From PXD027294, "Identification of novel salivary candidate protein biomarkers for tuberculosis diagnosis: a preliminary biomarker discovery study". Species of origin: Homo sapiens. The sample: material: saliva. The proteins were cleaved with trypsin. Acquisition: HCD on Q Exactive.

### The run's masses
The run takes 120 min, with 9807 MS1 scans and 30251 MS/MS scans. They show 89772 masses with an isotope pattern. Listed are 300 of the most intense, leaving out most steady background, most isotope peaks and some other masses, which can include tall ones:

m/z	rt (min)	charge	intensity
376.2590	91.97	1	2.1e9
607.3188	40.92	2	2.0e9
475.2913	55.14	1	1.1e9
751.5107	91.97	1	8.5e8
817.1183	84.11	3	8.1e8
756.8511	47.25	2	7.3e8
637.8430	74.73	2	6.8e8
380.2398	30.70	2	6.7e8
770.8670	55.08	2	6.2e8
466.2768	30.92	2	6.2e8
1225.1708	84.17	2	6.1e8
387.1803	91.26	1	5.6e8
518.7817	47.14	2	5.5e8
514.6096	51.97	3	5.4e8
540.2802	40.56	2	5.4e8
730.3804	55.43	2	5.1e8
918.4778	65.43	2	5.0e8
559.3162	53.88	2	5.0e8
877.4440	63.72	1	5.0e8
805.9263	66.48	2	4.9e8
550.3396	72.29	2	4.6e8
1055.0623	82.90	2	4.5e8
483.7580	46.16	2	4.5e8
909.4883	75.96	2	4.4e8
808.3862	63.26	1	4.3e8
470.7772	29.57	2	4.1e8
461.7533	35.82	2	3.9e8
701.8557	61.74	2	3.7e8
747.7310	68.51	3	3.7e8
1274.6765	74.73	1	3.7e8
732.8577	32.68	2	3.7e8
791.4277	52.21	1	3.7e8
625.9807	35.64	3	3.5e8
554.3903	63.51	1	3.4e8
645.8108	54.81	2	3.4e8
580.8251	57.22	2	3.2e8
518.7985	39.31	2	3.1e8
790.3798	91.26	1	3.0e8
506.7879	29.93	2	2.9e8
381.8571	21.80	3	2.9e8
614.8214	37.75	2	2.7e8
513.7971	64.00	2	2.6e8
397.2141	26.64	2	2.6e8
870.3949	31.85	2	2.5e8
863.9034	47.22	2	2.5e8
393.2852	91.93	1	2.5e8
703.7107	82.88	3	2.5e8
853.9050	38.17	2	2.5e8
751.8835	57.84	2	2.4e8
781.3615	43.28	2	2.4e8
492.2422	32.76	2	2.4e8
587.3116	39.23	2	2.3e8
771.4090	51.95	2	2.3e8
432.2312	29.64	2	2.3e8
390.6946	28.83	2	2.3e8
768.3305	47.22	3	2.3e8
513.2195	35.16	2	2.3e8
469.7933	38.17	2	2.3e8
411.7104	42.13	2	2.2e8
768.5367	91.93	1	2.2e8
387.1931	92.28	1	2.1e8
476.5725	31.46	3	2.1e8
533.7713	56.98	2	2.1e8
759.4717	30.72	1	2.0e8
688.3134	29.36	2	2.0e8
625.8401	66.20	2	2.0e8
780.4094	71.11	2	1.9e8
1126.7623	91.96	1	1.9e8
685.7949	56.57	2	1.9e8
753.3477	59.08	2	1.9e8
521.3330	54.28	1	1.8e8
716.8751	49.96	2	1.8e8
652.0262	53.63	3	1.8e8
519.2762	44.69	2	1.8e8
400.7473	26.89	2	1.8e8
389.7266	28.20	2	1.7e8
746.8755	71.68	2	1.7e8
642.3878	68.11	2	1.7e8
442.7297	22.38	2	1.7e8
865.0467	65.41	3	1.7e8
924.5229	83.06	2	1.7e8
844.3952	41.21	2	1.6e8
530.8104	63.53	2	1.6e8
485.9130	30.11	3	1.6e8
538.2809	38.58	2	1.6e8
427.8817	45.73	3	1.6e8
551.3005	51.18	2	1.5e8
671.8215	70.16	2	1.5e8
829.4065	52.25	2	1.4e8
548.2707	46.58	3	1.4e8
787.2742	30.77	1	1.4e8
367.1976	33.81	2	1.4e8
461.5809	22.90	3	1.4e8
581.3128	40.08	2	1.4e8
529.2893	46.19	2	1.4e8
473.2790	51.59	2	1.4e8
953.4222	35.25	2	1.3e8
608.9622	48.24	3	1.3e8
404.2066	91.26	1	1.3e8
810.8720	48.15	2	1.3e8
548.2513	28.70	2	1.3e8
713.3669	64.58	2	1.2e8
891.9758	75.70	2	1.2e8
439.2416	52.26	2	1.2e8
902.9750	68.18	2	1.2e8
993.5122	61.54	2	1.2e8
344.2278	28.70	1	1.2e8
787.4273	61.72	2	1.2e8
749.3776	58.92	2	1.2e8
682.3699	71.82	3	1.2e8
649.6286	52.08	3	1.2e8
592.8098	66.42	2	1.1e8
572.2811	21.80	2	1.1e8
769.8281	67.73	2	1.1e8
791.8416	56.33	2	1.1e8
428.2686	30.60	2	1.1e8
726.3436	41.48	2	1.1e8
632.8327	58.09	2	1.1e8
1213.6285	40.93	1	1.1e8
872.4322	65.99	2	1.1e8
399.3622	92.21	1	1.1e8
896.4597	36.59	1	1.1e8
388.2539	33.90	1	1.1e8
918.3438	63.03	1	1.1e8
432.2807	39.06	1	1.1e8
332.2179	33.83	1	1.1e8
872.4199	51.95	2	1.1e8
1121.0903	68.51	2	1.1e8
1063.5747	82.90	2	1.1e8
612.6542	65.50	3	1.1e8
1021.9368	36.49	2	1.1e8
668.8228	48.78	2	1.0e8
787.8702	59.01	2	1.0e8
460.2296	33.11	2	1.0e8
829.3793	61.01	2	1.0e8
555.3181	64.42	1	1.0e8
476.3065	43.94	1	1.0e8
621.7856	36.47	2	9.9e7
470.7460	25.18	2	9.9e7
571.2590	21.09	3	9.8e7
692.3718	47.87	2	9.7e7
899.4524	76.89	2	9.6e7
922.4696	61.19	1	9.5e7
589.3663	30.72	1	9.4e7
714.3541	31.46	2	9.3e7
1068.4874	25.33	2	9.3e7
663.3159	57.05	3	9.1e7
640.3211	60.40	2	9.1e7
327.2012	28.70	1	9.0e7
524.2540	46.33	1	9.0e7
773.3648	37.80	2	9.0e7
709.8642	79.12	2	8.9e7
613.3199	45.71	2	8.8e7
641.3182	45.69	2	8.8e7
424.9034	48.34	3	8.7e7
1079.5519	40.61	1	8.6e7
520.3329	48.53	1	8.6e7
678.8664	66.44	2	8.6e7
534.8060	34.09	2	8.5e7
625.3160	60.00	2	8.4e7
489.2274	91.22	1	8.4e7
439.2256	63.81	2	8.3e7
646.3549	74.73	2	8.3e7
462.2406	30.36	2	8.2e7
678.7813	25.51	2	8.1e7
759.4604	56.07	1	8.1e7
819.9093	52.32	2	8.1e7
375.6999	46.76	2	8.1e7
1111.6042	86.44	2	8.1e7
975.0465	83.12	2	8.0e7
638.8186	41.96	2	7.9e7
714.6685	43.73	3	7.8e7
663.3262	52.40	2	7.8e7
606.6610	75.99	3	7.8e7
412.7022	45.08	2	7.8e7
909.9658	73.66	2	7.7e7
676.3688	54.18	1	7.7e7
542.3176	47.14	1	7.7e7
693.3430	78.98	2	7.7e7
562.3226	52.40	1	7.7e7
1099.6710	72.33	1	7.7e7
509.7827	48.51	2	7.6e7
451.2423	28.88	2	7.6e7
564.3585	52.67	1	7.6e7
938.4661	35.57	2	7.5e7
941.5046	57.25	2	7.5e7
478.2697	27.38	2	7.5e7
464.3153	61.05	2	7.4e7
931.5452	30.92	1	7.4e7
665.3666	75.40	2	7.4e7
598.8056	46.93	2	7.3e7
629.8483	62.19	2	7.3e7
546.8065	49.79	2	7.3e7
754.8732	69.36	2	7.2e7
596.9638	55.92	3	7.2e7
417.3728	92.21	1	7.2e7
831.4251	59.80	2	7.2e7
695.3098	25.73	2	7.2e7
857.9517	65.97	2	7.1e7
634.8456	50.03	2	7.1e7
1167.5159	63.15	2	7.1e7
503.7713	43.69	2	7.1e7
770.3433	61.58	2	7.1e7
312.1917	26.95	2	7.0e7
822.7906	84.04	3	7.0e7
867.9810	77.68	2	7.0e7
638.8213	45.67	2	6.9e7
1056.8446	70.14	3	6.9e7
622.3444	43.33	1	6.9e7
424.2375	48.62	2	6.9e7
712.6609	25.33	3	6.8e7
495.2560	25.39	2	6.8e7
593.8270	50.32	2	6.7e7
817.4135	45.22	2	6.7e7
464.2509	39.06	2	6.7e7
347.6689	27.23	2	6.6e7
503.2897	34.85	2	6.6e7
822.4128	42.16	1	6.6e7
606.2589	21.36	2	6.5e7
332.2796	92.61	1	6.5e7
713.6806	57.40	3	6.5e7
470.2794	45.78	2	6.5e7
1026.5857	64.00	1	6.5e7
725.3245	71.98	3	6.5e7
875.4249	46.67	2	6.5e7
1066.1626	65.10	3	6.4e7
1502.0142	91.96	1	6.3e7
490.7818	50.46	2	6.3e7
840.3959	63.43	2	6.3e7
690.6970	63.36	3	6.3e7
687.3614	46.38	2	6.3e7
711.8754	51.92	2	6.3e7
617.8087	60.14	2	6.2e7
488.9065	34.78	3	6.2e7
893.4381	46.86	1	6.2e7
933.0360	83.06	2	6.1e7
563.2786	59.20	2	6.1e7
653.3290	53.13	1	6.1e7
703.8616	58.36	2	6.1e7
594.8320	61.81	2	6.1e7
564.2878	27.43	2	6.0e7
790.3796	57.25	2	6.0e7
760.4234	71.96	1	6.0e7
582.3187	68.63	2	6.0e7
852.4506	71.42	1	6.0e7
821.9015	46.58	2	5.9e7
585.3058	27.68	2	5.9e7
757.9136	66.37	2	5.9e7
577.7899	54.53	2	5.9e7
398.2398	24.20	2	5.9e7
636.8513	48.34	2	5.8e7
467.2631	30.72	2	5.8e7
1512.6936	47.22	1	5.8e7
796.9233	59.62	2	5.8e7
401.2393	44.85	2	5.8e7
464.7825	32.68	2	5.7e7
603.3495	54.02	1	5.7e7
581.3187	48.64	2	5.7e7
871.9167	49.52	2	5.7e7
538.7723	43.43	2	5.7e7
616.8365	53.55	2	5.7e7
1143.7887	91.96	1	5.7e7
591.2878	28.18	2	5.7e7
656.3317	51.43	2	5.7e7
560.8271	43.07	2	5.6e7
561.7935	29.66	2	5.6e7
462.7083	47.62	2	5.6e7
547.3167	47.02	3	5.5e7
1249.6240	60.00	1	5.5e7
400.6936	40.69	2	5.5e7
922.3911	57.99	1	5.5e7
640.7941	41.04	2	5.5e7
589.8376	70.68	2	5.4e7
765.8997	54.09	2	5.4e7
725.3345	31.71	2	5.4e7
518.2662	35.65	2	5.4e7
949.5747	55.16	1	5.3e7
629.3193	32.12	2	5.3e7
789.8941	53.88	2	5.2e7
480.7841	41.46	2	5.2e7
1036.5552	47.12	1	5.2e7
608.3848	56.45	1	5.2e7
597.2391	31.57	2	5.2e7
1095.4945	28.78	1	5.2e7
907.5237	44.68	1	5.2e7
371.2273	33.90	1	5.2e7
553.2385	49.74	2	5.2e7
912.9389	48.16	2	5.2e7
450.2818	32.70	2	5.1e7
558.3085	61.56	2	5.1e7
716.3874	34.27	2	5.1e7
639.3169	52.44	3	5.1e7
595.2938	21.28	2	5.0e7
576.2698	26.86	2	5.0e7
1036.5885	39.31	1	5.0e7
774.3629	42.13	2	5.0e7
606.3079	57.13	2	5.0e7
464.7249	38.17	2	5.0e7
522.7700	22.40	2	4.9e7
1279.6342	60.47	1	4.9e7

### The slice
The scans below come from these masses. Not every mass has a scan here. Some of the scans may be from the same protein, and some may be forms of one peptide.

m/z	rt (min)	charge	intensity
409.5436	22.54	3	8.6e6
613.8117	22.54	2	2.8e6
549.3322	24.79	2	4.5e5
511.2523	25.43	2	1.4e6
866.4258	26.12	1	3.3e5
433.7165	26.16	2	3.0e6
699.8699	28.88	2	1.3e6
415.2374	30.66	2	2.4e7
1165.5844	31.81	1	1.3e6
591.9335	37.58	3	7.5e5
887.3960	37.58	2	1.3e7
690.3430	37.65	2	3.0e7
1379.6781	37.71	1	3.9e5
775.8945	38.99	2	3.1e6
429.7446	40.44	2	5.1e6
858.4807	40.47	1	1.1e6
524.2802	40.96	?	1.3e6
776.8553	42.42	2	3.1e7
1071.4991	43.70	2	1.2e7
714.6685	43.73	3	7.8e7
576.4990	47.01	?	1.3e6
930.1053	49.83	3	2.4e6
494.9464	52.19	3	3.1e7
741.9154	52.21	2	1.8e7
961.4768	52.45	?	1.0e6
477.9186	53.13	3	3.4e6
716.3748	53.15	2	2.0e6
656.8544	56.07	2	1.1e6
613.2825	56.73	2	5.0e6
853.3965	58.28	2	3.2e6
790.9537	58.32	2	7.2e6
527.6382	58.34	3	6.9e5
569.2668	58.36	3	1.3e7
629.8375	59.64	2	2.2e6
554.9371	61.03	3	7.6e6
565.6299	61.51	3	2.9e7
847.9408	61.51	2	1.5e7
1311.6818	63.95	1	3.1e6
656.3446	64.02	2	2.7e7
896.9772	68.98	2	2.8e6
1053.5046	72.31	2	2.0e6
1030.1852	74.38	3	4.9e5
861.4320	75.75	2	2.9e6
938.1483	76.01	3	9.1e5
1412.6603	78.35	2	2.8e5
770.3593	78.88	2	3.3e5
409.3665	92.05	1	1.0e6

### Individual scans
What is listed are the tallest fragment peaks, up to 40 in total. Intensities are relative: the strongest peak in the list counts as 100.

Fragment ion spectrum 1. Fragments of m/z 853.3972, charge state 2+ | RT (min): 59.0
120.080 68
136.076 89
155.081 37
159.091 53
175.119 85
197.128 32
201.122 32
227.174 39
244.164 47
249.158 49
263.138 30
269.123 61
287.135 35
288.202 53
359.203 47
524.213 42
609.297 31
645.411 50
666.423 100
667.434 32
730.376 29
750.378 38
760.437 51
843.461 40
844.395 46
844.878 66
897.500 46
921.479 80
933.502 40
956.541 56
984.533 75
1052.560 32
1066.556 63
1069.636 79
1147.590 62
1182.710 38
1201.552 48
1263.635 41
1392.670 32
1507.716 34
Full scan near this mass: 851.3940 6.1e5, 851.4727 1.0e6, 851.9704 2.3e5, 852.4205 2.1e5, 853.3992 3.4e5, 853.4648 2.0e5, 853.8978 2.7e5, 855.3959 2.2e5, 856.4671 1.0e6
First choice: QADEDYSHDLMLLR
Conf.: firm
Other possibilities: none
Protein: Kallikrein-1 (KLK1, P06870)
Identified fragments: Imm-Y at 136.08 | y1 at 175.12 | a3 at 287.14 | y2 at 288.20 | y5 at 645.41 | y6 at 760.44 | p-H2O 2+ at 844.40 | p-NH3 2+ at 844.88 | y7 at 897.50 | y8 at 984.53 | y9 at 1147.59

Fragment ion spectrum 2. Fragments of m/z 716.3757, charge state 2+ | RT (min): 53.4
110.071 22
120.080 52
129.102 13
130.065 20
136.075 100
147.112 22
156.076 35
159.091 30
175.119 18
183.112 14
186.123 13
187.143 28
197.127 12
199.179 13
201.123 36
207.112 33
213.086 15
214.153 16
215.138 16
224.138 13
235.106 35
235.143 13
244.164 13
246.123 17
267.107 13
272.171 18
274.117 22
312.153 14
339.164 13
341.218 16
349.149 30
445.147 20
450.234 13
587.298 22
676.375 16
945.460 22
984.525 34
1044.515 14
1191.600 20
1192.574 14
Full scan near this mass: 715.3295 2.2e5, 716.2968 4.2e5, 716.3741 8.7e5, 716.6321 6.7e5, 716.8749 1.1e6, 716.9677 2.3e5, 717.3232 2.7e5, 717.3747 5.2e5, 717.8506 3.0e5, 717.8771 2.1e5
First choice: YANVGNLLHTAMK
Conf.: firm
Other possibilities: none
Protein: Alpha-2-macroglobulin-like protein 1 (A2ML1, A8K2U0)
Identified fragments: Imm-H at 110.07 | y1-H2O at 129.10 | Imm-Y at 136.08 | y1 at 147.11 | a2 at 207.11 | b2 at 235.11 | int NLL at 341.22 | b3 at 349.15 | y4 at 450.23 | y5 at 587.30 | y9 at 984.53

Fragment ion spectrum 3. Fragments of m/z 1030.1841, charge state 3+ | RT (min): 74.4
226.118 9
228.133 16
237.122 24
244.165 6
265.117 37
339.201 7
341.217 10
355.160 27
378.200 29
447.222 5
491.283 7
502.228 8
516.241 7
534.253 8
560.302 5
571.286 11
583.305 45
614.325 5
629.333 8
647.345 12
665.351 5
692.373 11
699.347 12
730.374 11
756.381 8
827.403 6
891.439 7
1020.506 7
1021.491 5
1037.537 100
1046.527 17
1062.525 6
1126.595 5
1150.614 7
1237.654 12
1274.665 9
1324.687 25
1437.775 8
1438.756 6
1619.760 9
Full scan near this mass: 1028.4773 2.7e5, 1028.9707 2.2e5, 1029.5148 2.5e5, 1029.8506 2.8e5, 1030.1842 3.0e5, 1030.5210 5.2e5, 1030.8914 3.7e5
First choice: FKPDC[+57.0215]VNVEEVLPHWLSWLPLHEDK with an M+1 precursor
Conf.: speculative
Other possibilities: TC[+57.0215]APVAVLQGHSASITSIQFC[+57.0215]PSTKGTNR (speculative)
More than one sequence is compatible with the scan.
Protein: Importin-5 (IPO5, O00410), if the peptide is right
Identified fragments (first sequence): y8-NH3 at 1020.51 | y8 at 1037.54 | y10 at 1237.65

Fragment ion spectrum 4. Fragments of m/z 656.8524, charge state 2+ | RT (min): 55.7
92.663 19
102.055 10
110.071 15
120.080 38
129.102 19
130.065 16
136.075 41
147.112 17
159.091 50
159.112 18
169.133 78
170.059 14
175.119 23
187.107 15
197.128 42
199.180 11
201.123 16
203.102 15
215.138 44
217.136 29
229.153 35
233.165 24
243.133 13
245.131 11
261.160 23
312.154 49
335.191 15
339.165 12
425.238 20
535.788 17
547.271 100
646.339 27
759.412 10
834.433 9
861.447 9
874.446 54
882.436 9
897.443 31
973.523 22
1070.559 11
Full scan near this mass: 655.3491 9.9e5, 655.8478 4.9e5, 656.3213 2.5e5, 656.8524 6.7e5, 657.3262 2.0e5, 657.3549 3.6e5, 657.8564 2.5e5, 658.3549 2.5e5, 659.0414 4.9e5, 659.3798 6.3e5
First choice: ELPVDIVPDSTK
Conf.: firm
Other possibilities: none
Protein: Alpha-2-macroglobulin-like protein 1 (A2ML1, A8K2U0)
Identified fragments: a1 at 102.06 | y1-H2O at 129.10 | y1 at 147.11 | a2 at 215.14 | b2 at 243.13 | int PVD at 312.15 | y3 at 335.19 | int LPVD at 425.24 | y10 2+ at 535.79 | y5 at 547.27 | y6 at 646.34 | y7 at 759.41 | y8 at 874.45 | y9 at 973.52 | y10 at 1070.56

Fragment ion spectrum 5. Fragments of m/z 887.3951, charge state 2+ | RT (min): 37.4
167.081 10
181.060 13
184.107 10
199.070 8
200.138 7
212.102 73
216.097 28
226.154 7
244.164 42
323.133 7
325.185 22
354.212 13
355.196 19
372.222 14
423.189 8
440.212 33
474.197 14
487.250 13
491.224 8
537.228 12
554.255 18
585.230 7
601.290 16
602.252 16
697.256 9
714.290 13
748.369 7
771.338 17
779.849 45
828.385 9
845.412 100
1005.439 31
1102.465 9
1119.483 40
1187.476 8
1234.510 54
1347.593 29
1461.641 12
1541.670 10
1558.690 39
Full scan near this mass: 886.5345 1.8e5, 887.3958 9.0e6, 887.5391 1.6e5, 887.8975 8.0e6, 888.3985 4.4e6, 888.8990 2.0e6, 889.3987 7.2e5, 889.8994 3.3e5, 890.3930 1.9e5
First choice: SQPNLDNC[+57.0215]PFNDQPK
Conf.: firm
Other possibilities: none
Protein: Cystatin-D (CST5, P28325)
Identified fragments: int PN-CO at 184.11 | b2-NH3 at 199.07 | int PN at 212.10 | b2 at 216.10 | y2-H2O at 226.15 | y2 at 244.16 | int PNL at 325.19 | y3-H2O at 354.21 | y3-NH3 at 355.20 | y3 at 372.22 | int PNLD at 440.21 | int PFND at 474.20 | y4 at 487.25 | int PNLDN at 554.26 | y5 at 601.29 | int PFNDQ at 602.25 | y13-NH3 2+ at 771.34 | y13 2+ at 779.85 | y7-NH3 at 828.39 | y7 at 845.41 | y8 at 1005.44 | y9-NH3 at 1102.47 | y9 at 1119.48 | y10 at 1234.51 | y11 at 1347.59 | y12 at 1461.64 | y13-NH3 at 1541.67 | y13 at 1558.69

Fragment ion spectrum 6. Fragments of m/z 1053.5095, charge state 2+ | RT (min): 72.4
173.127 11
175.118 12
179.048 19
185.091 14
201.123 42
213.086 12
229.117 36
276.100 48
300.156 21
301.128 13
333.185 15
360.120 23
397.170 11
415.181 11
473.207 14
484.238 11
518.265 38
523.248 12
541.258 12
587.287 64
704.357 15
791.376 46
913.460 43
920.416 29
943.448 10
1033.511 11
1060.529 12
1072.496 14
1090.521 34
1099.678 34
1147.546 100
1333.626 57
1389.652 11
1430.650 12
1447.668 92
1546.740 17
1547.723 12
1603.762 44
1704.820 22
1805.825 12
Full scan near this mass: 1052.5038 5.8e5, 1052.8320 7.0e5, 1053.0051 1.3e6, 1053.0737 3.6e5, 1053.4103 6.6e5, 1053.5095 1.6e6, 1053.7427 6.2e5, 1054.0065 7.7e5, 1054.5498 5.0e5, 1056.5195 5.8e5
First choice: PVNDKYSMVELQDPNSNR
Conf.: fair
Other possibilities: none
Protein: Alpha-2-macroglobulin-like protein 1 (A2ML1, A8K2U0), if the peptide is right
Identified fragments: y1 at 175.12 | y4-NH3 at 473.21 | y5 at 587.29 | y8 at 943.45 | y9 at 1072.50 | y12 at 1389.65

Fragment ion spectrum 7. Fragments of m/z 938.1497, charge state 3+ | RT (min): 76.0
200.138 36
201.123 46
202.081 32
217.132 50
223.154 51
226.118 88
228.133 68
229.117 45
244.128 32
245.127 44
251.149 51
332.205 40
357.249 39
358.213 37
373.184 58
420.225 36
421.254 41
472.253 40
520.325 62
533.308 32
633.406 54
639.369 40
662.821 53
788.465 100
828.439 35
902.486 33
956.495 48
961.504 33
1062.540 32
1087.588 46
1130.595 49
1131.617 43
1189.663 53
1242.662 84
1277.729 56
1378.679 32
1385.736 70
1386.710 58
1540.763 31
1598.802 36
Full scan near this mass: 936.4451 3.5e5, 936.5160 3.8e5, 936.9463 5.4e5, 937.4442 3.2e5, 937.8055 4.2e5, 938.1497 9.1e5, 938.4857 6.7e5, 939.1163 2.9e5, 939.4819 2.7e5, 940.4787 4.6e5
First choice: LNSDPQFVLAQNVGTTHDLLDIC[+57.0215]LK with an M+1 precursor
Conf.: tentative
Other possibilities: none
Protein: Bleomycin hydrolase (BLMH, Q13867), if the peptide is right
Identified fragments: a2 at 200.14 | b2 at 228.13 | y3 at 420.23 | y4 at 533.31 | y14 at 1598.80

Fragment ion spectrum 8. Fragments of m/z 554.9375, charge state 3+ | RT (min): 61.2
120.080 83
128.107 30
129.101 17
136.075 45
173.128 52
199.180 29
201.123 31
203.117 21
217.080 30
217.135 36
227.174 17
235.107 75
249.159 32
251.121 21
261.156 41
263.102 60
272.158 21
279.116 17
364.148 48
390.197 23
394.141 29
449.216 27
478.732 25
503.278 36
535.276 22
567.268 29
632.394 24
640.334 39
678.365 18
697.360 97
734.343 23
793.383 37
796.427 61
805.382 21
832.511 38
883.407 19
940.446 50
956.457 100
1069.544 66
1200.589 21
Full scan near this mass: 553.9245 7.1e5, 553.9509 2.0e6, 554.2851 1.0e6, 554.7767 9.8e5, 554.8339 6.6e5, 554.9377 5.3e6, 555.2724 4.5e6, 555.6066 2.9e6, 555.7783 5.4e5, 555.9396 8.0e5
First choice: VTDFMLC[+57.0215]VGHLEGGK
Conf.: firm
Other possibilities: none
Protein: Kallikrein-1 (KLK1, P06870)
Identified fragments: Imm-F at 120.08 | y1-H2O at 129.10 | a2 at 173.13 | b2 at 201.12 | int TD at 217.08 | int DF-CO at 235.11 | int FM-CO at 251.12 | y3 at 261.16 | int DF at 263.10 | int FM at 279.12 | int TDF at 364.15 | y4 at 390.20 | int DFM at 394.14 | y9 2+ at 478.73 | y5 at 503.28 | y10 2+ at 535.28 | y6 at 640.33 | y7 at 697.36 | y8 at 796.43 | y9 at 956.46 | y10 at 1069.54 | y11 at 1200.59

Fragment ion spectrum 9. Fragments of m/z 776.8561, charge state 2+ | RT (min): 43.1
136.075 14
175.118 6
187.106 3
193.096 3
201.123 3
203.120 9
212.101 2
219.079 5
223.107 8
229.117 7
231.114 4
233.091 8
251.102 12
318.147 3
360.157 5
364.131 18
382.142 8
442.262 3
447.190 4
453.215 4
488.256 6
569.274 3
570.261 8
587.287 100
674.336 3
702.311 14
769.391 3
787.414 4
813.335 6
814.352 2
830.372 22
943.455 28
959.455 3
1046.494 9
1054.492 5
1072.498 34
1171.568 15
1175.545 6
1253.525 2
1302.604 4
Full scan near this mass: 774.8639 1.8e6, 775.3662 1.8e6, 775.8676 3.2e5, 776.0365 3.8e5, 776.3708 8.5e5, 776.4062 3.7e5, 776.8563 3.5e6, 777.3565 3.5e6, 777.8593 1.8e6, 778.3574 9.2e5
First choice: YSMVELQDPNSNR
Conf.: firm
Other possibilities: none
Protein: Alpha-2-macroglobulin-like protein 1 (A2ML1, A8K2U0)
Identified fragments: Imm-Y at 136.08 | y1 at 175.12 | int VE-CO at 201.12 | int MV-CO at 203.12 | int PN at 212.10 | int SM at 219.08 | a2 at 223.11 | int VE at 229.12 | int MV at 231.11 | b2-H2O at 233.09 | b2 at 251.10 | int SMV at 318.15 | int MVE at 360.16 | b3-H2O at 364.13 | b3 at 382.14 | int SMVE at 447.19 | y5-H2O at 569.27 | y5-NH3 at 570.26 | y5 at 587.29 | y6 at 702.31 | y7 at 830.37 | y8 at 943.46 | y9-H2O at 1054.49 | y9 at 1072.50 | y10 at 1171.57 | y11 at 1302.60

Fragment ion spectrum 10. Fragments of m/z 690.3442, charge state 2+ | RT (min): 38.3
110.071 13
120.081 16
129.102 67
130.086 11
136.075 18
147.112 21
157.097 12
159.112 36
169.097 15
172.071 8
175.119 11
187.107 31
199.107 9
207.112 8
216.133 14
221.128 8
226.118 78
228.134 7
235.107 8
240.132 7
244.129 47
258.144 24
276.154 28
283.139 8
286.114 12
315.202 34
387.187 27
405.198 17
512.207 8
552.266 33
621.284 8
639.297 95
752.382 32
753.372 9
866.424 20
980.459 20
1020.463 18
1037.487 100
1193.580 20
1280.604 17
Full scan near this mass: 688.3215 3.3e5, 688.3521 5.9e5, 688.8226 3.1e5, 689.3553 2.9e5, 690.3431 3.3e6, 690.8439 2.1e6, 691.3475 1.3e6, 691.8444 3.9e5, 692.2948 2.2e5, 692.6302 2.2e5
First choice: VSGVGNNISFEEK
Conf.: firm
Other possibilities: none
Protein: Alpha-2-macroglobulin-like protein 1 (A2ML1, A8K2U0)
Identified fragments: Imm-F at 120.08 | y1-H2O at 129.10 | y1-NH3 at 130.09 | y1 at 147.11 | int GV at 157.10 | a2 at 159.11 | b2-H2O at 169.10 | int GN at 172.07 | b2 at 187.11 | int SF-CO at 207.11 | a3 at 216.13 | b3-H2O at 226.12 | int NI at 228.13 | int SF at 235.11 | b3 at 244.13 | y2-H2O at 258.14 | y2 at 276.15 | int GNN at 286.11 | y3-H2O at 387.19 | y3 at 405.20 | y4 at 552.27 | y5-H2O at 621.28 | y5 at 639.30 | y6 at 752.38 | y7 at 866.42 | y8 at 980.46 | y9-NH3 at 1020.46 | y9 at 1037.49 | y11 at 1193.58 | y12 at 1280.60

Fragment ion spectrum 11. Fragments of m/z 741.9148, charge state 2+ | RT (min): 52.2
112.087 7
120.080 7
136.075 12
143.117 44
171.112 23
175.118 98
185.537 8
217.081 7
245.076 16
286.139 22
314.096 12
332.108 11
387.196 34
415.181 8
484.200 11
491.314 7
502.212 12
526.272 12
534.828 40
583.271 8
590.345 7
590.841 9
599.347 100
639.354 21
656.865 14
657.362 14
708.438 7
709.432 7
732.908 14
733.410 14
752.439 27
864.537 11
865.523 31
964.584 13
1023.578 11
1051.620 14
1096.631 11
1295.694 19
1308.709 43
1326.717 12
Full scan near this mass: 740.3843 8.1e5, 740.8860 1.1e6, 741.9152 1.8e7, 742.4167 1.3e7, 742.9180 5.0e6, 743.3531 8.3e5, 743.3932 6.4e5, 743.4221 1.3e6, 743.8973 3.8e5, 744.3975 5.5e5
First choice: AVDESVLLLRPDR
Conf.: firm
Other possibilities: none
Protein: Alpha-2-macroglobulin-like protein 1 (A2ML1, A8K2U0)
Identified fragments: Imm-R-NH3 at 112.09 | a2 at 143.12 | b2 at 171.11 | y1 at 175.12 | int ES at 217.08 | int DE at 245.08 | b3 at 286.14 | int DES-H2O at 314.10 | int DES at 332.11 | y3 at 387.20 | b4 at 415.18 | b5-H2O at 484.20 | y8 2+ at 491.31 | b5 at 502.21 | y4-NH3 at 526.27 | y9 2+ at 534.83 | b6-H2O at 583.27 | y10-H2O 2+ at 590.35 | y10-H2O 2+ M+1 at 590.84 | y10 2+ at 599.35 | y5-NH3 at 639.35 | y11 2+ at 656.87 | y11 2+ M+1 at 657.36 | p-H2O 2+ at 732.91 | p-H2O 2+ M+1 at 733.41 | y6-NH3 at 752.44 | y7-H2O at 864.54 | y7-NH3 at 865.52 | y8-NH3 at 964.58 | y9-NH3 at 1051.62 | b10 at 1096.63 | y11-NH3 at 1295.69 | b12 at 1308.71

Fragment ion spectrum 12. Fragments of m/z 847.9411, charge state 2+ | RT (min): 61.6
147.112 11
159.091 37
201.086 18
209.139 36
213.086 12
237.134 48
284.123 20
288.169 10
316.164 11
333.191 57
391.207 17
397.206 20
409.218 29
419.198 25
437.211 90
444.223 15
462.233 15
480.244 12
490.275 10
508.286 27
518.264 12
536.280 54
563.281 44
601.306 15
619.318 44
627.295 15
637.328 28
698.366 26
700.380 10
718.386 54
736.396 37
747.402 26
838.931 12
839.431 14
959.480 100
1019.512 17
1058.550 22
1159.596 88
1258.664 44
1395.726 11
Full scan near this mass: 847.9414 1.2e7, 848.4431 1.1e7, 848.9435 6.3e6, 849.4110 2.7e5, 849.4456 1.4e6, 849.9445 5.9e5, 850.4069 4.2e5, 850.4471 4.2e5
First choice: EAVHVTVPDAITEWK
Conf.: firm
Other possibilities: none
Protein: Alpha-2-macroglobulin-like protein 1 (A2ML1, A8K2U0)
Identified fragments: y1 at 147.11 | Imm-W at 159.09 | b2 at 201.09 | int VH-CO at 209.14 | int PD at 213.09 | int VH at 237.13 | int PDA at 284.12 | y2-NH3 at 316.16 | y2 at 333.19 | int PDAI at 397.21 | a4 at 409.22 | b4-H2O at 419.20 | b4 at 437.21 | y3-H2O at 444.22 | y3 at 462.23 | y8 2+ at 480.24 | a5 at 508.29 | b5 at 536.28 | y4 at 563.28 | b6-H2O at 619.32 | int PDAITE at 627.30 | b6 at 637.33 | y12 2+ at 698.37 | b7-H2O at 718.39 | b7 at 736.40 | y6 at 747.40 | p-H2O 2+ at 838.93 | p-NH3 2+ at 839.43 | y8 at 959.48 | b10 at 1019.51 | y9 at 1058.55 | y10 at 1159.60 | y11 at 1258.66 | y12 at 1395.73

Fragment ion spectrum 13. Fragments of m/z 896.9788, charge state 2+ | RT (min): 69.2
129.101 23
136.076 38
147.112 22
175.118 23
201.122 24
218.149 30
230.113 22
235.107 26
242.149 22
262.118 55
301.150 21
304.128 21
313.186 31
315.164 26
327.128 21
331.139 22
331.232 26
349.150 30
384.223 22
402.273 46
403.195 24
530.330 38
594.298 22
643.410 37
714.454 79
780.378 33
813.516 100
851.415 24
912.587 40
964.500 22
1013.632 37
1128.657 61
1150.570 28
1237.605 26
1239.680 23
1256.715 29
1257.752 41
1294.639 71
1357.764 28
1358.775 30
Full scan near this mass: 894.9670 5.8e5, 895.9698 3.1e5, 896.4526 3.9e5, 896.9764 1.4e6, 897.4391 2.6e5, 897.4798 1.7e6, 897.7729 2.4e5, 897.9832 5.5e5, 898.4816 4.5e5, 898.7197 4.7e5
First choice: GGFSSTQDTVVALQALAK
Conf.: firm
Other possibilities: none
Protein: Alpha-2-macroglobulin-like protein 1 (A2ML1, A8K2U0)
Identified fragments: y1-H2O at 129.10 | y1 at 147.11 | y2-NH3 at 201.12 | y2 at 218.15 | int TQ at 230.11 | int FS at 235.11 | int LQ at 242.15 | b3 at 262.12 | int ALQ at 313.19 | b4-H2O at 331.14 | y3 at 331.23 | b4 at 349.15 | int ALQA at 384.22 | y4 at 402.27 | y5 at 530.33 | y6 at 643.41 | y7 at 714.45 | y8 at 813.52 | y9 at 912.59 | y10 at 1013.63 | y11 at 1128.66 | y12-NH3 at 1239.68 | y12 at 1256.72 | y13 at 1357.76 | y13 M+1 at 1358.78

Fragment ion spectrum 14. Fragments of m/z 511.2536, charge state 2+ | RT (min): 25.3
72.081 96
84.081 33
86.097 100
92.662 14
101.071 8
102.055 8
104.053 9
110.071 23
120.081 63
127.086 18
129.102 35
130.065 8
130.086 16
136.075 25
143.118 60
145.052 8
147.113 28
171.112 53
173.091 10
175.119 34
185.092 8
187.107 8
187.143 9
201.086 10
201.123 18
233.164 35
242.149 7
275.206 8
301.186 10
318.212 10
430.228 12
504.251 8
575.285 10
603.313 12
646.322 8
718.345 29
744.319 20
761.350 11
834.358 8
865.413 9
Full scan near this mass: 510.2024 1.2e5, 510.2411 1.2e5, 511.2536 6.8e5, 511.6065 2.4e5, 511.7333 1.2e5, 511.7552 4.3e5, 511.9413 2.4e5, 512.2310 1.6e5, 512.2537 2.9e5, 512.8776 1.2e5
First choice: LFDANK[+43.0058]DR
Conf.: speculative
Other possibilities: [+43.0058]-LFDANKDR (speculative)
The fragments leave the site open.
Protein: Glucose-6-phosphate isomerase (GPI, P06744), if the peptide is right
Identified fragments (first sequence): Imm-L/I at 86.10 | Imm-F at 120.08 | y1 at 175.12 | a2 at 233.16 | y4 at 575.29 | y5 at 646.32 | y6-NH3 at 744.32 | y6 at 761.35

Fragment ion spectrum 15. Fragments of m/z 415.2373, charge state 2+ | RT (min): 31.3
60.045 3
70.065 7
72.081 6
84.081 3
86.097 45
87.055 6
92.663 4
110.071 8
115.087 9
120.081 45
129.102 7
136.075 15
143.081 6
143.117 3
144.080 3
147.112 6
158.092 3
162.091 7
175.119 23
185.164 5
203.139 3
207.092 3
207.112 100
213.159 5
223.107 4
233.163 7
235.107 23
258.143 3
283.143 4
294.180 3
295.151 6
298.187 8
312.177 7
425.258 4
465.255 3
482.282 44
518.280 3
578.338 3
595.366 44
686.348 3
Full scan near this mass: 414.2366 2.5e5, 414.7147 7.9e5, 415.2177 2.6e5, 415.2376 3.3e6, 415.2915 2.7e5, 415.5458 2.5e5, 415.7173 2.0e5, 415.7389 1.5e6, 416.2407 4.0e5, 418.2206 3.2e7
First choice: SFLGIHR
Conf.: firm
Other possibilities: none
Protein: Alpha-2-macroglobulin-like protein 1 (A2ML1, A8K2U0)
Identified fragments: a1 at 60.05 | Imm-L/I at 86.10 | Imm-H at 110.07 | Imm-F at 120.08 | y1-NH3 at 158.09 | y1 at 175.12 | a2 at 207.11 | b2 at 235.11 | y2-NH3 at 295.15 | y5 2+ at 298.19 | y2 at 312.18 | y3 at 425.26 | y4-NH3 at 465.26 | y4 at 482.28 | y5-NH3 at 578.34 | y5 at 595.37

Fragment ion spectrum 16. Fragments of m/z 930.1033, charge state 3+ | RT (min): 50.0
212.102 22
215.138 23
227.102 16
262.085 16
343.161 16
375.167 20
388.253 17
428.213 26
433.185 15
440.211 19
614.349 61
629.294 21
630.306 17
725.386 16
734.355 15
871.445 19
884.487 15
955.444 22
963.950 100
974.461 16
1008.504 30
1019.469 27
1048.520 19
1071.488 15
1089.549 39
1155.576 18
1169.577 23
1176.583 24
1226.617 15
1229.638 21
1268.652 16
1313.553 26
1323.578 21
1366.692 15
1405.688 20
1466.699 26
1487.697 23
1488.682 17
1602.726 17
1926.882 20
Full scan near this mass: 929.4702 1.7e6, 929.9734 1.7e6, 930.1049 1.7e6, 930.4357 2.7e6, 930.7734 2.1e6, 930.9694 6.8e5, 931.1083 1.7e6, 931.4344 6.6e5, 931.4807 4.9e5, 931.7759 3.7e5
First choice: TIC[+57.0215]TK[+43.0058]SQPNLDTC[+57.0215]AFHEQPELQK
Conf.: good
Other possibilities: none
Protein: Cystatin-S (CST4, P01036) (or a close relative)
Identified fragments: int PN at 212.10 | b2 at 215.14 | int PE at 227.10 | int C[+57.0215]T at 262.09 | int NLD at 343.16 | b3 at 375.17 | y3 at 388.25 | int C[+57.0215]TK[+43.0058] at 433.19 | int PNLD at 440.21 | y5 at 614.35 | y6-NH3 at 725.39 | b6 at 734.36 | y7 at 871.45 | y16-NH3 2+ at 955.44 | y16 2+ at 963.95 | y8 at 1008.50 | y17-NH3 2+ at 1019.47 | y18 2+ at 1071.49 | y9 at 1155.58 | b10-NH3 at 1169.58 | y10 at 1226.62 | y12 at 1487.70 | y13 at 1602.73 | y16 at 1926.88

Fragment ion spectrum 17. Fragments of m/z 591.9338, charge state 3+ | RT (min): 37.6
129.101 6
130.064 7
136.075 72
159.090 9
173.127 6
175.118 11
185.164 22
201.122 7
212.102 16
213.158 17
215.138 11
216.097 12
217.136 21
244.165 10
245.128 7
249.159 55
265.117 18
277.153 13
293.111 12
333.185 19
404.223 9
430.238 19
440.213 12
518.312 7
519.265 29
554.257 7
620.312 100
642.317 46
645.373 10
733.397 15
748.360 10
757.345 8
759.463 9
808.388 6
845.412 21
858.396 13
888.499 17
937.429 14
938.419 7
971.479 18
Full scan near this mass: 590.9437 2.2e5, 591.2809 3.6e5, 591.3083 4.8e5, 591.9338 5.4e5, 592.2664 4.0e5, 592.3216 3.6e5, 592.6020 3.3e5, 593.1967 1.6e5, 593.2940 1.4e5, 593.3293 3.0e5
The same neutral mass as scan 5, in a different charge state and at about the same time. The peaks in common include that scan's b2, y2 and y7.
First choice: SQPNLDNC[+57.0215]PFNDQPK
Conf.: good
Other possibilities: none
Protein: Cystatin-D (CST5, P28325)
Identified fragments: y1-H2O at 129.10 | b2 at 216.10 | y2 at 244.17 | y6 at 748.36 | y7 at 845.41

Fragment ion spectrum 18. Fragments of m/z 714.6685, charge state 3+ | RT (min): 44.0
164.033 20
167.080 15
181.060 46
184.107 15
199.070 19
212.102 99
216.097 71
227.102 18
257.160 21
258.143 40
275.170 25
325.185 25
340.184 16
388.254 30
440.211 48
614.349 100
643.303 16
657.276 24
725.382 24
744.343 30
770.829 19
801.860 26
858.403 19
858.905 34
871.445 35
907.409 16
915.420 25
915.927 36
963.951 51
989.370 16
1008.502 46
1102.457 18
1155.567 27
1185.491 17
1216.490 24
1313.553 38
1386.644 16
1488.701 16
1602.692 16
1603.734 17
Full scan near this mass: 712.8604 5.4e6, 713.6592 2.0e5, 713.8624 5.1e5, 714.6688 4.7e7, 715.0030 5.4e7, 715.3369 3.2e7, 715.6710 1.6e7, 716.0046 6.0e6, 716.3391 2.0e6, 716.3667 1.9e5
Compared with scan 16, this peptide measures about 646.30 Da lighter. The peaks in common include scan 16's y3, y5, y7, y8, y9, y13 and y16 2+.
First choice: SQPNLDTC[+57.0215]AFHEQPELQK
Conf.: firm
Other possibilities: none
Protein: Cystatin-S (CST4, P01036) (or a close relative)
Identified fragments: int PN-CO at 184.11 | b2-NH3 at 199.07 | int PN at 212.10 | b2 at 216.10 | int PE at 227.10 | y2-H2O at 257.16 | y2-NH3 at 258.14 | y2 at 275.17 | int PNL at 325.19 | int PEL at 340.18 | y3 at 388.25 | int PNLD at 440.21 | y5 at 614.35 | y6-NH3 at 725.38 | y12 2+ at 744.34 | y13 2+ at 801.86 | y14 2+ at 858.40 | y14 2+ M+1 at 858.91 | y7 at 871.45 | y15 2+ at 915.42 | y15 2+ M+1 at 915.93 | y16 2+ at 963.95 | y8 at 1008.50 | y9 at 1155.57 | y11 at 1386.64 | y13 at 1602.69

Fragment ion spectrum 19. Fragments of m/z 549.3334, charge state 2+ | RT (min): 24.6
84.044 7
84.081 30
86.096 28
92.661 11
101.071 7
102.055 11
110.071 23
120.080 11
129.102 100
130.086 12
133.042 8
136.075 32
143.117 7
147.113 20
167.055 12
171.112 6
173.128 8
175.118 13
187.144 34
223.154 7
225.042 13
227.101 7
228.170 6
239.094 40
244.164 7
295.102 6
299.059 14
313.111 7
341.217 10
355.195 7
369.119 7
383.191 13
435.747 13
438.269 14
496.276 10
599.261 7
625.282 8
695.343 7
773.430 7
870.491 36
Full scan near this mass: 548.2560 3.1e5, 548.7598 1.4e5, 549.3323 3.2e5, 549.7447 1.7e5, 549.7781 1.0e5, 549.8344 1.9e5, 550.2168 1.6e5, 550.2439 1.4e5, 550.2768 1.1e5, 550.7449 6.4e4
First choice: VKPEGVLVEK
Conf.: fair
Other possibilities: none
Protein: Alpha-2-macroglobulin-like protein 1 (A2ML1, A8K2U0), if the peptide is right
Identified fragments: Imm-E-H2O at 84.04 | Imm-K-NH3 at 84.08 | Imm-L/I at 86.10 | Imm-E at 102.06 | y1-H2O at 129.10 | y1-NH3 at 130.09 | y1 at 147.11 | b2 at 228.17 | y8 2+ at 435.75 | y8 at 870.49

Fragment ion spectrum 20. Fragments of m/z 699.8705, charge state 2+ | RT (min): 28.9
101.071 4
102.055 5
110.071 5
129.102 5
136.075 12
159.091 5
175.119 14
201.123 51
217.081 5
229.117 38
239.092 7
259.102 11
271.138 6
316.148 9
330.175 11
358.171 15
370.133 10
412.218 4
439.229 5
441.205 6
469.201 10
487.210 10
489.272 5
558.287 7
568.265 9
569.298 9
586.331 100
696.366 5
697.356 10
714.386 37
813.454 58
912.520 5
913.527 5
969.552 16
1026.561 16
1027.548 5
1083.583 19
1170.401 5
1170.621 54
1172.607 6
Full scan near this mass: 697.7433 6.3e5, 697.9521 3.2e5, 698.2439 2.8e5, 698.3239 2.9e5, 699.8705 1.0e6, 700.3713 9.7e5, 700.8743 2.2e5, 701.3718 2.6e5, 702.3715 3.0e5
First choice: LS[+27.9949]SGSQSSHILVR
Conf.: speculative
Other possibilities: none
Protein: Interleukin-3 receptor subunit alpha (IL3RA, P26951), if the peptide is right
Identified fragments: Imm-Q at 101.07 | Imm-H at 110.07 | y1 at 175.12 | a2 at 201.12 | b2 at 229.12 | b3 at 316.15 | y9 at 1026.56 | y10 at 1083.58 | y11 at 1170.62

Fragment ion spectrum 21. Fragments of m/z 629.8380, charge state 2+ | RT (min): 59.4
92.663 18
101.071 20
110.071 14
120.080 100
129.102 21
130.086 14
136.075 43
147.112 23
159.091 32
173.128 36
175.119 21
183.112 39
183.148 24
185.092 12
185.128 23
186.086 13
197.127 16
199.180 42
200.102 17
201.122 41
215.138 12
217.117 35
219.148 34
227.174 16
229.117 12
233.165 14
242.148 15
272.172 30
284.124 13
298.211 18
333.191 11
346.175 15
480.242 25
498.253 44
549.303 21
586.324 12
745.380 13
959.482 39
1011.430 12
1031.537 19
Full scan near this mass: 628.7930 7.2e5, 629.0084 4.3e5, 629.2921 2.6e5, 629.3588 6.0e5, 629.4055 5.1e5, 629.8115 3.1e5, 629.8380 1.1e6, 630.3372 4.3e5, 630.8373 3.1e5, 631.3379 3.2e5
Relative to scan 12, this peptide measures about 436.21 Da lighter. Shared peaks include scan 12's y1, y2, y8 and y8 2+. Moved by the same mass: scan 12's b6 to 201.12 (b2 here).
First choice: VTVPDAITEWK
Conf.: good
Other possibilities: none
Protein: Alpha-2-macroglobulin-like protein 1 (A2ML1, A8K2U0)
Identified fragments: y1-H2O at 129.10 | y1-NH3 at 130.09 | y1 at 147.11 | Imm-W at 159.09 | a2 at 173.13 | b2-H2O at 183.11 | b2 at 201.12 | int PDA at 284.12 | y2 at 333.19 | y8 2+ at 480.24 | int PDAIT at 498.25 | y8 at 959.48

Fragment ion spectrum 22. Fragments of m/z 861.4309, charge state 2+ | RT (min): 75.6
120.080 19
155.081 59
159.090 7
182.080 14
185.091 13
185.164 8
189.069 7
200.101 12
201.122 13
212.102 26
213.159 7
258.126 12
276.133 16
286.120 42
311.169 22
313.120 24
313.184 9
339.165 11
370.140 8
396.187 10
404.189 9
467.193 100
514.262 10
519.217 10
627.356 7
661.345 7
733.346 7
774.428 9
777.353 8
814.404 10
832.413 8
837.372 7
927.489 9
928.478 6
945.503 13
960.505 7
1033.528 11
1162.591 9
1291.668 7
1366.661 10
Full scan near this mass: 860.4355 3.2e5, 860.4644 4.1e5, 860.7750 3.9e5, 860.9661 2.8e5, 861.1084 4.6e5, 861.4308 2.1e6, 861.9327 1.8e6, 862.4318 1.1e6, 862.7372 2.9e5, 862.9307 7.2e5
First choice: LVFQQDTLPNVPGMY
Conf.: firm
Other possibilities: none
Protein: Alpha-2-macroglobulin-like protein 1 (A2ML1, A8K2U0)
Identified fragments: Imm-F at 120.08 | y1 at 182.08 | a2 at 185.16 | b2 at 213.16 | int PGM at 286.12 | int PNV at 311.17 | y2 at 313.12 | y3 at 370.14 | int FQQ at 404.19 | y4 at 467.19 | int FQQD at 519.22 | y7 at 777.35 | b7-H2O at 814.40 | b7 at 832.41 | b8-H2O at 927.49 | b8-NH3 at 928.48 | b8 at 945.50

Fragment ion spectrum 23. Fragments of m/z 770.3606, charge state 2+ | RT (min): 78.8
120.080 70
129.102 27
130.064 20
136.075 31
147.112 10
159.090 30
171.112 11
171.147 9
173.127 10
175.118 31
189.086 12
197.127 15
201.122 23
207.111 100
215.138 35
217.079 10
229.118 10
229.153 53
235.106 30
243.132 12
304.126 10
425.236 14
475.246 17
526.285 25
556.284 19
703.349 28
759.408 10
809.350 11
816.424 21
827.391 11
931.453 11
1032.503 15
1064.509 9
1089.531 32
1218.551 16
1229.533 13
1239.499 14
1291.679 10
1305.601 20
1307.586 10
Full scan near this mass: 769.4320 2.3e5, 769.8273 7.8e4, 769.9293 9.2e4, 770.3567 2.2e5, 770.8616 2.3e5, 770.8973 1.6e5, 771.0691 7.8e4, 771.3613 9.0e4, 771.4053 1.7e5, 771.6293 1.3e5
First choice: SFSEGTDLFSFFR
Conf.: firm
Other possibilities: none
Protein: Alpha-2-macroglobulin-like protein 1 (A2ML1, A8K2U0)
Identified fragments: Imm-F at 120.08 | y1 at 175.12 | int SE-CO at 189.09 | int DL-CO at 201.12 | a2 at 207.11 | int SE at 217.08 | int DL at 229.12 | b2 at 235.11 | b3-H2O at 304.13 | y4 at 556.28 | y5 at 703.35 | y6 at 816.42 | y7 at 931.45 | y8 at 1032.50 | y9 at 1089.53 | y11 at 1305.60

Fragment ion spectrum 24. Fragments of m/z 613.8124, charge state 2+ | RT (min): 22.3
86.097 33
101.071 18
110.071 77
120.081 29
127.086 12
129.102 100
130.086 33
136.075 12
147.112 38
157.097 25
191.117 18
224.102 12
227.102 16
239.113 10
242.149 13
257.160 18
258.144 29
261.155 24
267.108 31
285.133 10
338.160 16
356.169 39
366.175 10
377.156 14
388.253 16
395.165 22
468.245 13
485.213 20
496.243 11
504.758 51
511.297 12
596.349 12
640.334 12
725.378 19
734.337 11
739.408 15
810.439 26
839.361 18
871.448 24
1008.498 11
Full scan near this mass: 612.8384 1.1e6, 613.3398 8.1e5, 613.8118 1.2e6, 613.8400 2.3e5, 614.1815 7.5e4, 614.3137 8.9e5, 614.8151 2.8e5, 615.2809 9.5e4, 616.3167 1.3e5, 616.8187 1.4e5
Relative to scan 18, the neutral mass is about 915.37 Da lighter. The peaks in common include scan 18's y3, y7 and y8.
First choice: AFHEQPELQK
Conf.: firm
Other possibilities: none
Protein: Cystatin-S (CST4, P01036) (or a close relative)
Identified fragments: Imm-L/I at 86.10 | Imm-Q at 101.07 | Imm-H at 110.07 | Imm-F at 120.08 | y1-H2O at 129.10 | y1-NH3 at 130.09 | y1 at 147.11 | a2 at 191.12 | int PE at 227.10 | int HE-CO at 239.11 | int LQ at 242.15 | y2-H2O at 257.16 | y2-NH3 at 258.14 | int HE at 267.11 | int FH at 285.13 | b3-H2O at 338.16 | b3 at 356.17 | int HEQ-H2O at 377.16 | y3 at 388.25 | int HEQ at 395.17 | int QPEL at 468.25 | b4 at 485.21 | y8-NH3 2+ at 496.24 | y8 2+ at 504.76 | y6-NH3 at 725.38 | b7 at 839.36 | y7 at 871.45 | y8 at 1008.50

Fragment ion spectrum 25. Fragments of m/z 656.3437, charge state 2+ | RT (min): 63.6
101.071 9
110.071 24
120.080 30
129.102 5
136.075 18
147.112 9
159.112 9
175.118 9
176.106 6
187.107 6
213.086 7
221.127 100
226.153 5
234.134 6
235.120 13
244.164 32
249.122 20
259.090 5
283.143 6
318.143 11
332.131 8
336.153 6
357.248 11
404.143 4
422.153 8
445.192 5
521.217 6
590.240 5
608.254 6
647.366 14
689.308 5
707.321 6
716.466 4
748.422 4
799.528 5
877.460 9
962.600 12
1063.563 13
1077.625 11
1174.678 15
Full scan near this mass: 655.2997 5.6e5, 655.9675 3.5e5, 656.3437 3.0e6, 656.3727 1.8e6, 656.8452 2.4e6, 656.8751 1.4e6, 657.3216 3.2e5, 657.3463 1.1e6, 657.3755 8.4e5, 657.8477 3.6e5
First choice: TFSVEEYVLPK
Conf.: firm
Other possibilities: none
Protein: Alpha-2-macroglobulin-like protein 1 (A2ML1, A8K2U0)
Identified fragments: Imm-F at 120.08 | y1-H2O at 129.10 | Imm-Y at 136.08 | y1 at 147.11 | int SV-CO at 159.11 | int SV at 187.11 | a2 at 221.13 | y2-H2O at 226.15 | y2 at 244.16 | b2 at 249.12 | int EE at 259.09 | b3-H2O at 318.14 | b3 at 336.15 | y3 at 357.25 | int EEY-H2O at 404.14 | int EEY at 422.15 | int SVEE at 445.19 | y6 at 748.42 | y7 at 877.46 | y9 at 1063.56

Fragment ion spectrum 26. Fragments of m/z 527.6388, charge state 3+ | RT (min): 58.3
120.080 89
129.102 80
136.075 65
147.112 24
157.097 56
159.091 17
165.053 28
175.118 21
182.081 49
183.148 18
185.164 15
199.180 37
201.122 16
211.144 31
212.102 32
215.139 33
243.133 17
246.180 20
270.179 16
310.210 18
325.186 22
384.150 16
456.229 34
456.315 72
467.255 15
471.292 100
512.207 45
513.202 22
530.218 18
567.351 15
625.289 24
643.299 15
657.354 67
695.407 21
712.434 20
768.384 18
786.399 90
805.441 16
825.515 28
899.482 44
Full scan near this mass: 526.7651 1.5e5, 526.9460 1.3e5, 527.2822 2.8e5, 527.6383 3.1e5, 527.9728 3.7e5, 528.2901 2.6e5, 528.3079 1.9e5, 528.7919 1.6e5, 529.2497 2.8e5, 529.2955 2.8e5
First choice: EGTNQLLLQQPLVK
Conf.: firm
Other possibilities: none
Protein: Alpha-2-macroglobulin-like protein 1 (A2ML1, A8K2U0)
Identified fragments: y1-H2O at 129.10 | y1 at 147.11 | y2 at 246.18 | int PLV at 310.21 | b4-H2O at 384.15 | y4 at 456.32 | b5-H2O at 512.21 | b5 at 530.22 | y5-NH3 at 567.35 | b6-H2O at 625.29 | b6 at 643.30 | y6-NH3 at 695.41 | y6 at 712.43 | y7 at 825.52

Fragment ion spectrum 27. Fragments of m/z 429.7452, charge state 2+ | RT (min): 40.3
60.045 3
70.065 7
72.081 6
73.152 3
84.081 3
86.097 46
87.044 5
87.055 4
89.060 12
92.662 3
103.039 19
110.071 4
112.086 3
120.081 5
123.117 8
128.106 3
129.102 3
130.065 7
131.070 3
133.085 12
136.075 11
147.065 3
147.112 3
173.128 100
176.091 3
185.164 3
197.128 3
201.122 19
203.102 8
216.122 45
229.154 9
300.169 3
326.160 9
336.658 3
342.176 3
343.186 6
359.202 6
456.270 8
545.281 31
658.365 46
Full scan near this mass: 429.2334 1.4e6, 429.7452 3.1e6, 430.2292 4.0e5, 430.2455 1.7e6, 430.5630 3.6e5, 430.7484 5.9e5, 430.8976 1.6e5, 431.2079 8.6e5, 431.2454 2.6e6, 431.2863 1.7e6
First choice: SIIWRPS
Conf.: good
Other possibilities: none
Protein: Alpha-2-macroglobulin-like protein 1 (A2ML1, A8K2U0)
Identified fragments: a1 at 60.05 | Imm-P at 70.07 | Imm-L/I at 86.10 | Imm-R-NH3 at 112.09 | a2 at 173.13 | b2 at 201.12 | y2 at 203.10 | int IW at 300.17 | y3-NH3 at 342.18 | int WR at 343.19 | y3 at 359.20 | int IWR at 456.27 | y4 at 545.28 | y5 at 658.37

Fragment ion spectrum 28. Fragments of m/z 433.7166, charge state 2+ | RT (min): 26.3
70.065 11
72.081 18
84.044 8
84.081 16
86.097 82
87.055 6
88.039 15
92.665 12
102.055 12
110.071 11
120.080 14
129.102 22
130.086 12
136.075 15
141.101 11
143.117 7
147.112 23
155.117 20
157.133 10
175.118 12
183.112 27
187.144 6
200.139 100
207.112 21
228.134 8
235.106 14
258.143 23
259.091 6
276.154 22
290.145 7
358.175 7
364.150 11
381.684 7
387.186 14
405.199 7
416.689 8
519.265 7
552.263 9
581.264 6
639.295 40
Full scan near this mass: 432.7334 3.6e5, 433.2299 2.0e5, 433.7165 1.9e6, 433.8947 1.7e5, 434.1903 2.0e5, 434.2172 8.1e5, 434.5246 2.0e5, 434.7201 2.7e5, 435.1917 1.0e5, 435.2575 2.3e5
Compared with scan 10, the neutral mass is about 513.26 Da lighter. The peaks in common include scan 10's y1, y2, y3, y4 and y5.
First choice: NISFEEK
Conf.: firm
Other possibilities: none
Protein: Alpha-2-macroglobulin-like protein 1 (A2ML1, A8K2U0)
Identified fragments: Imm-E-H2O at 84.04 | Imm-K-NH3 at 84.08 | Imm-L/I at 86.10 | a1 at 87.06 | Imm-E at 102.06 | Imm-F at 120.08 | y1-H2O at 129.10 | y1-NH3 at 130.09 | y1 at 147.11 | a2 at 200.14 | int SF-CO at 207.11 | b2 at 228.13 | int SF at 235.11 | y2-H2O at 258.14 | int EE at 259.09 | y2 at 276.15 | int SFE at 364.15 | y3-H2O at 387.19 | y3 at 405.20 | y4 at 552.26 | y5 at 639.30

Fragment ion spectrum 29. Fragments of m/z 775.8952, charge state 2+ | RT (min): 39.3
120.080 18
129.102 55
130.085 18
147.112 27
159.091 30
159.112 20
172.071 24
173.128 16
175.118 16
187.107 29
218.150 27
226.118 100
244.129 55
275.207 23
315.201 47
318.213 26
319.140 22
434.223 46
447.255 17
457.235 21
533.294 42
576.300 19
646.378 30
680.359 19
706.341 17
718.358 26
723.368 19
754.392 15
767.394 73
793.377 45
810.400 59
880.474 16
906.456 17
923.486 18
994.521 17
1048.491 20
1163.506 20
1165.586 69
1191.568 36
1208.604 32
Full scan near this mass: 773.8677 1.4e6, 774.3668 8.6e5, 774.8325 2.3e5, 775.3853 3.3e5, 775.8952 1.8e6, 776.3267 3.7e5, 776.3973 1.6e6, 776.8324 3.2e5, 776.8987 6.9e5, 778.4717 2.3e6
Compared with scan 10, the neutral mass is about 171.10 Da heavier. Shared peaks include scan 10's b2, b3 and y1. Shifted by that mass: scan 10's y2 to 447.26 (y3 here), y3 to 576.30 (y4 here), y4 to 723.37 (y5 here), y5 to 810.40 (y6 here), y6 to 923.49 (y7 here).
First choice: VSGVGNNISFEEK[+43.0058]K
Conf.: good
Other possibilities: none
Protein: Alpha-2-macroglobulin-like protein 1 (A2ML1, A8K2U0)
Identified fragments: Imm-F at 120.08 | y1-H2O at 129.10 | y1-NH3 at 130.09 | y1 at 147.11 | a2 at 159.11 | int GN at 172.07 | b2 at 187.11 | b3-H2O at 226.12 | b3 at 244.13 | y2 at 318.21 | y3 at 447.26 | y4 at 576.30 | y5-NH3 at 706.34 | y5 at 723.37 | y6-NH3 at 793.38 | y6 at 810.40 | y7-NH3 at 906.46 | y7 at 923.49 | y10-NH3 at 1191.57 | y10 at 1208.60

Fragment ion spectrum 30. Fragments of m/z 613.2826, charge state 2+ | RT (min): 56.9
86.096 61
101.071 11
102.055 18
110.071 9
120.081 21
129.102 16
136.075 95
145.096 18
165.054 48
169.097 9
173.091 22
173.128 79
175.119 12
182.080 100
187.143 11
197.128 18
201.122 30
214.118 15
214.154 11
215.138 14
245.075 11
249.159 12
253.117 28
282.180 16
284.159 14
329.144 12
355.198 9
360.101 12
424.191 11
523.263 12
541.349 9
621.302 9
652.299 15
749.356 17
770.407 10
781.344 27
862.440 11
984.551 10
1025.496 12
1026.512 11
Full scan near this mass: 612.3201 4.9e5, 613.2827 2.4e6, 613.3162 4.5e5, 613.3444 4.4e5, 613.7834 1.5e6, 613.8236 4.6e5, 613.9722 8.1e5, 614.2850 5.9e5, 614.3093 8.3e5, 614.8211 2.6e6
First choice: GGVDDEVSLTAY
Conf.: fair
Other possibilities: none
Protein: Alpha-2-macroglobulin-like protein 1 (A2ML1, A8K2U0), if the peptide is right
Identified fragments: Imm-L/I at 86.10 | Imm-E at 102.06 | Imm-Y at 136.08 | y1 at 182.08 | b3 at 214.12 | y2 at 253.12 | b4 at 329.14 | int DDE at 360.10

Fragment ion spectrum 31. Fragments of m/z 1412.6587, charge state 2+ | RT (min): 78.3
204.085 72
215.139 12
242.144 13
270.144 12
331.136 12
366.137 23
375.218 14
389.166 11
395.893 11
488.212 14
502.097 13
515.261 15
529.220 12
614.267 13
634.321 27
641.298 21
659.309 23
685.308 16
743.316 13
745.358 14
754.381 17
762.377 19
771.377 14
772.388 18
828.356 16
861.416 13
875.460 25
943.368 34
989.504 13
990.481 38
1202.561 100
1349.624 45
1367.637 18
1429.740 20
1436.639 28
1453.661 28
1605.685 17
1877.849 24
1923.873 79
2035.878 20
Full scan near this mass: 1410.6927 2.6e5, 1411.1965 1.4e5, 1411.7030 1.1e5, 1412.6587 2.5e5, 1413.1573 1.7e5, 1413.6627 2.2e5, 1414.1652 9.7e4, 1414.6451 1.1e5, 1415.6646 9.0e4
First choice: LASGWGSIEPENFSFPDDLQC[+57.0215]VDLK
Conf.: good
Other possibilities: none
Protein: Kallikrein-1 (KLK1, P06870)
Identified fragments: int SGW at 331.14 | y3 at 375.22 | int PENF at 488.21 | b5 at 515.26 | y5 at 634.32 | b7-H2O at 641.30 | b7 at 659.31 | y6-NH3 at 745.36 | b8-H2O at 754.38 | y6 at 762.38 | b8 at 772.39 | y7 at 875.46 | y8 at 990.48 | y10 at 1202.56 | y11 at 1349.62 | y12 at 1436.64 | b15-NH3 at 1605.69 | y16 at 1923.87 | y17-NH3 at 2035.88

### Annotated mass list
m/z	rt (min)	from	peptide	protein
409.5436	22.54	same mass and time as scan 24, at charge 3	AFHEQPELQK	CST4 (or a close relative)
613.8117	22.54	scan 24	AFHEQPELQK	CST4 (or a close relative)
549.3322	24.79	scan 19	VKPEGVLVEK (uncertain)	A2ML1, if the peptide is right
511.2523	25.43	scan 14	LFDANK[+43.0058]DR (only a guess)	GPI, if the peptide is right
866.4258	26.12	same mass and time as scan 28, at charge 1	NISFEEK	A2ML1
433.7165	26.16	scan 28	NISFEEK	A2ML1
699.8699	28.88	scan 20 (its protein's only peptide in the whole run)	LS[+27.9949]SGSQSSHILVR (only a guess)	IL3RA, if the peptide is right (rests on one peptide)
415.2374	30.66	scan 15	SFLGIHR	A2ML1
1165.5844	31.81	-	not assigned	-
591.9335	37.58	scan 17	SQPNLDNC[+57.0215]PFNDQPK	CST5
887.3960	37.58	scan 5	SQPNLDNC[+57.0215]PFNDQPK	CST5
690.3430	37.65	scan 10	VSGVGNNISFEEK	A2ML1
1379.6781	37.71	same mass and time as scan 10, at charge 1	VSGVGNNISFEEK	A2ML1
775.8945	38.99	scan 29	VSGVGNNISFEEK[+43.0058]K	A2ML1
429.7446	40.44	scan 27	SIIWRPS	A2ML1
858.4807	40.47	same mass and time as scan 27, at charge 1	SIIWRPS	A2ML1
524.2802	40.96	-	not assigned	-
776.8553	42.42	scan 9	YSMVELQDPNSNR	A2ML1
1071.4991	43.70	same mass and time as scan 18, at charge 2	SQPNLDTC[+57.0215]AFHEQPELQK	CST4 (or a close relative)
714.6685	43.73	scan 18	SQPNLDTC[+57.0215]AFHEQPELQK	CST4 (or a close relative)
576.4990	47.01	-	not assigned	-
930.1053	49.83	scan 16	TIC[+57.0215]TK[+43.0058]SQPNLDTC[+57.0215]AFHEQPELQK	CST4 (or a close relative)
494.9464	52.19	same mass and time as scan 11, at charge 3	AVDESVLLLRPDR	A2ML1
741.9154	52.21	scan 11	AVDESVLLLRPDR	A2ML1
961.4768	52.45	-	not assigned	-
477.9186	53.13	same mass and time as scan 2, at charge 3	YANVGNLLHTAMK	A2ML1
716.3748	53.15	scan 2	YANVGNLLHTAMK	A2ML1
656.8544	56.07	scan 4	ELPVDIVPDSTK	A2ML1
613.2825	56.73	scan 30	GGVDDEVSLTAY (uncertain)	A2ML1, if the peptide is right
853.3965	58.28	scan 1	QADEDYSHDLMLLR	KLK1
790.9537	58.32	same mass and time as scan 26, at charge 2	EGTNQLLLQQPLVK	A2ML1
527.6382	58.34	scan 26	EGTNQLLLQQPLVK	A2ML1
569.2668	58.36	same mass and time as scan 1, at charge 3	QADEDYSHDLMLLR	KLK1
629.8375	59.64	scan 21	VTVPDAITEWK	A2ML1
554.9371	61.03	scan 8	VTDFMLC[+57.0215]VGHLEGGK	KLK1
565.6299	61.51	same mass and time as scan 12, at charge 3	EAVHVTVPDAITEWK	A2ML1
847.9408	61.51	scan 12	EAVHVTVPDAITEWK	A2ML1
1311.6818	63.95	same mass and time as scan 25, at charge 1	TFSVEEYVLPK	A2ML1
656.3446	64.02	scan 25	TFSVEEYVLPK	A2ML1
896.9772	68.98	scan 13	GGFSSTQDTVVALQALAK	A2ML1
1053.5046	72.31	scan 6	PVNDKYSMVELQDPNSNR (uncertain)	A2ML1, if the peptide is right
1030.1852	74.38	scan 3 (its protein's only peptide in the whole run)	FKPDC[+57.0215]VNVEEVLPHWLSWLPLHEDK with an M+1 precursor (only a guess)	IPO5, if the peptide is right (rests on one peptide)
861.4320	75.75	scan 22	LVFQQDTLPNVPGMY	A2ML1
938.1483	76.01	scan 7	LNSDPQFVLAQNVGTTHDLLDIC[+57.0215]LK with an M+1 precursor (uncertain)	BLMH, if the peptide is right
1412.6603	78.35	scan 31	LASGWGSIEPENFSFPDDLQC[+57.0215]VDLK	KLK1
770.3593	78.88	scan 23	SFSEGTDLFSFFR	A2ML1
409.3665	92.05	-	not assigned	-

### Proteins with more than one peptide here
- Scans 1, 8 and 31: 3 peptides of Kallikrein-1 (KLK1, P06870). These scans cover residues 112-125, 154-178 and 193-207 of its 262 residues.
- Scans 2, 4, 9, 10, 11, 12, 13, 15, 21, 22, 23, 25, 26, 27, 28 and 29: 16 peptides of Alpha-2-macroglobulin-like protein 1 (A2ML1, A8K2U0). These scans cover residues 98-111, 155-167, 208-218, 451-457, 593-605, 658-676, 750-764, 932-943, 1076-1088, 1233-1250, 1284-1298 and 1379-1392 of its 1454 residues. Scans 6, 19 and 30 may belong here too.
- Scans 16, 18 and 24: 3 peptides of Cystatin-S (CST4, P01036). These scans cover residues 92-114 of its 141 residues. Each could also come from a close relative.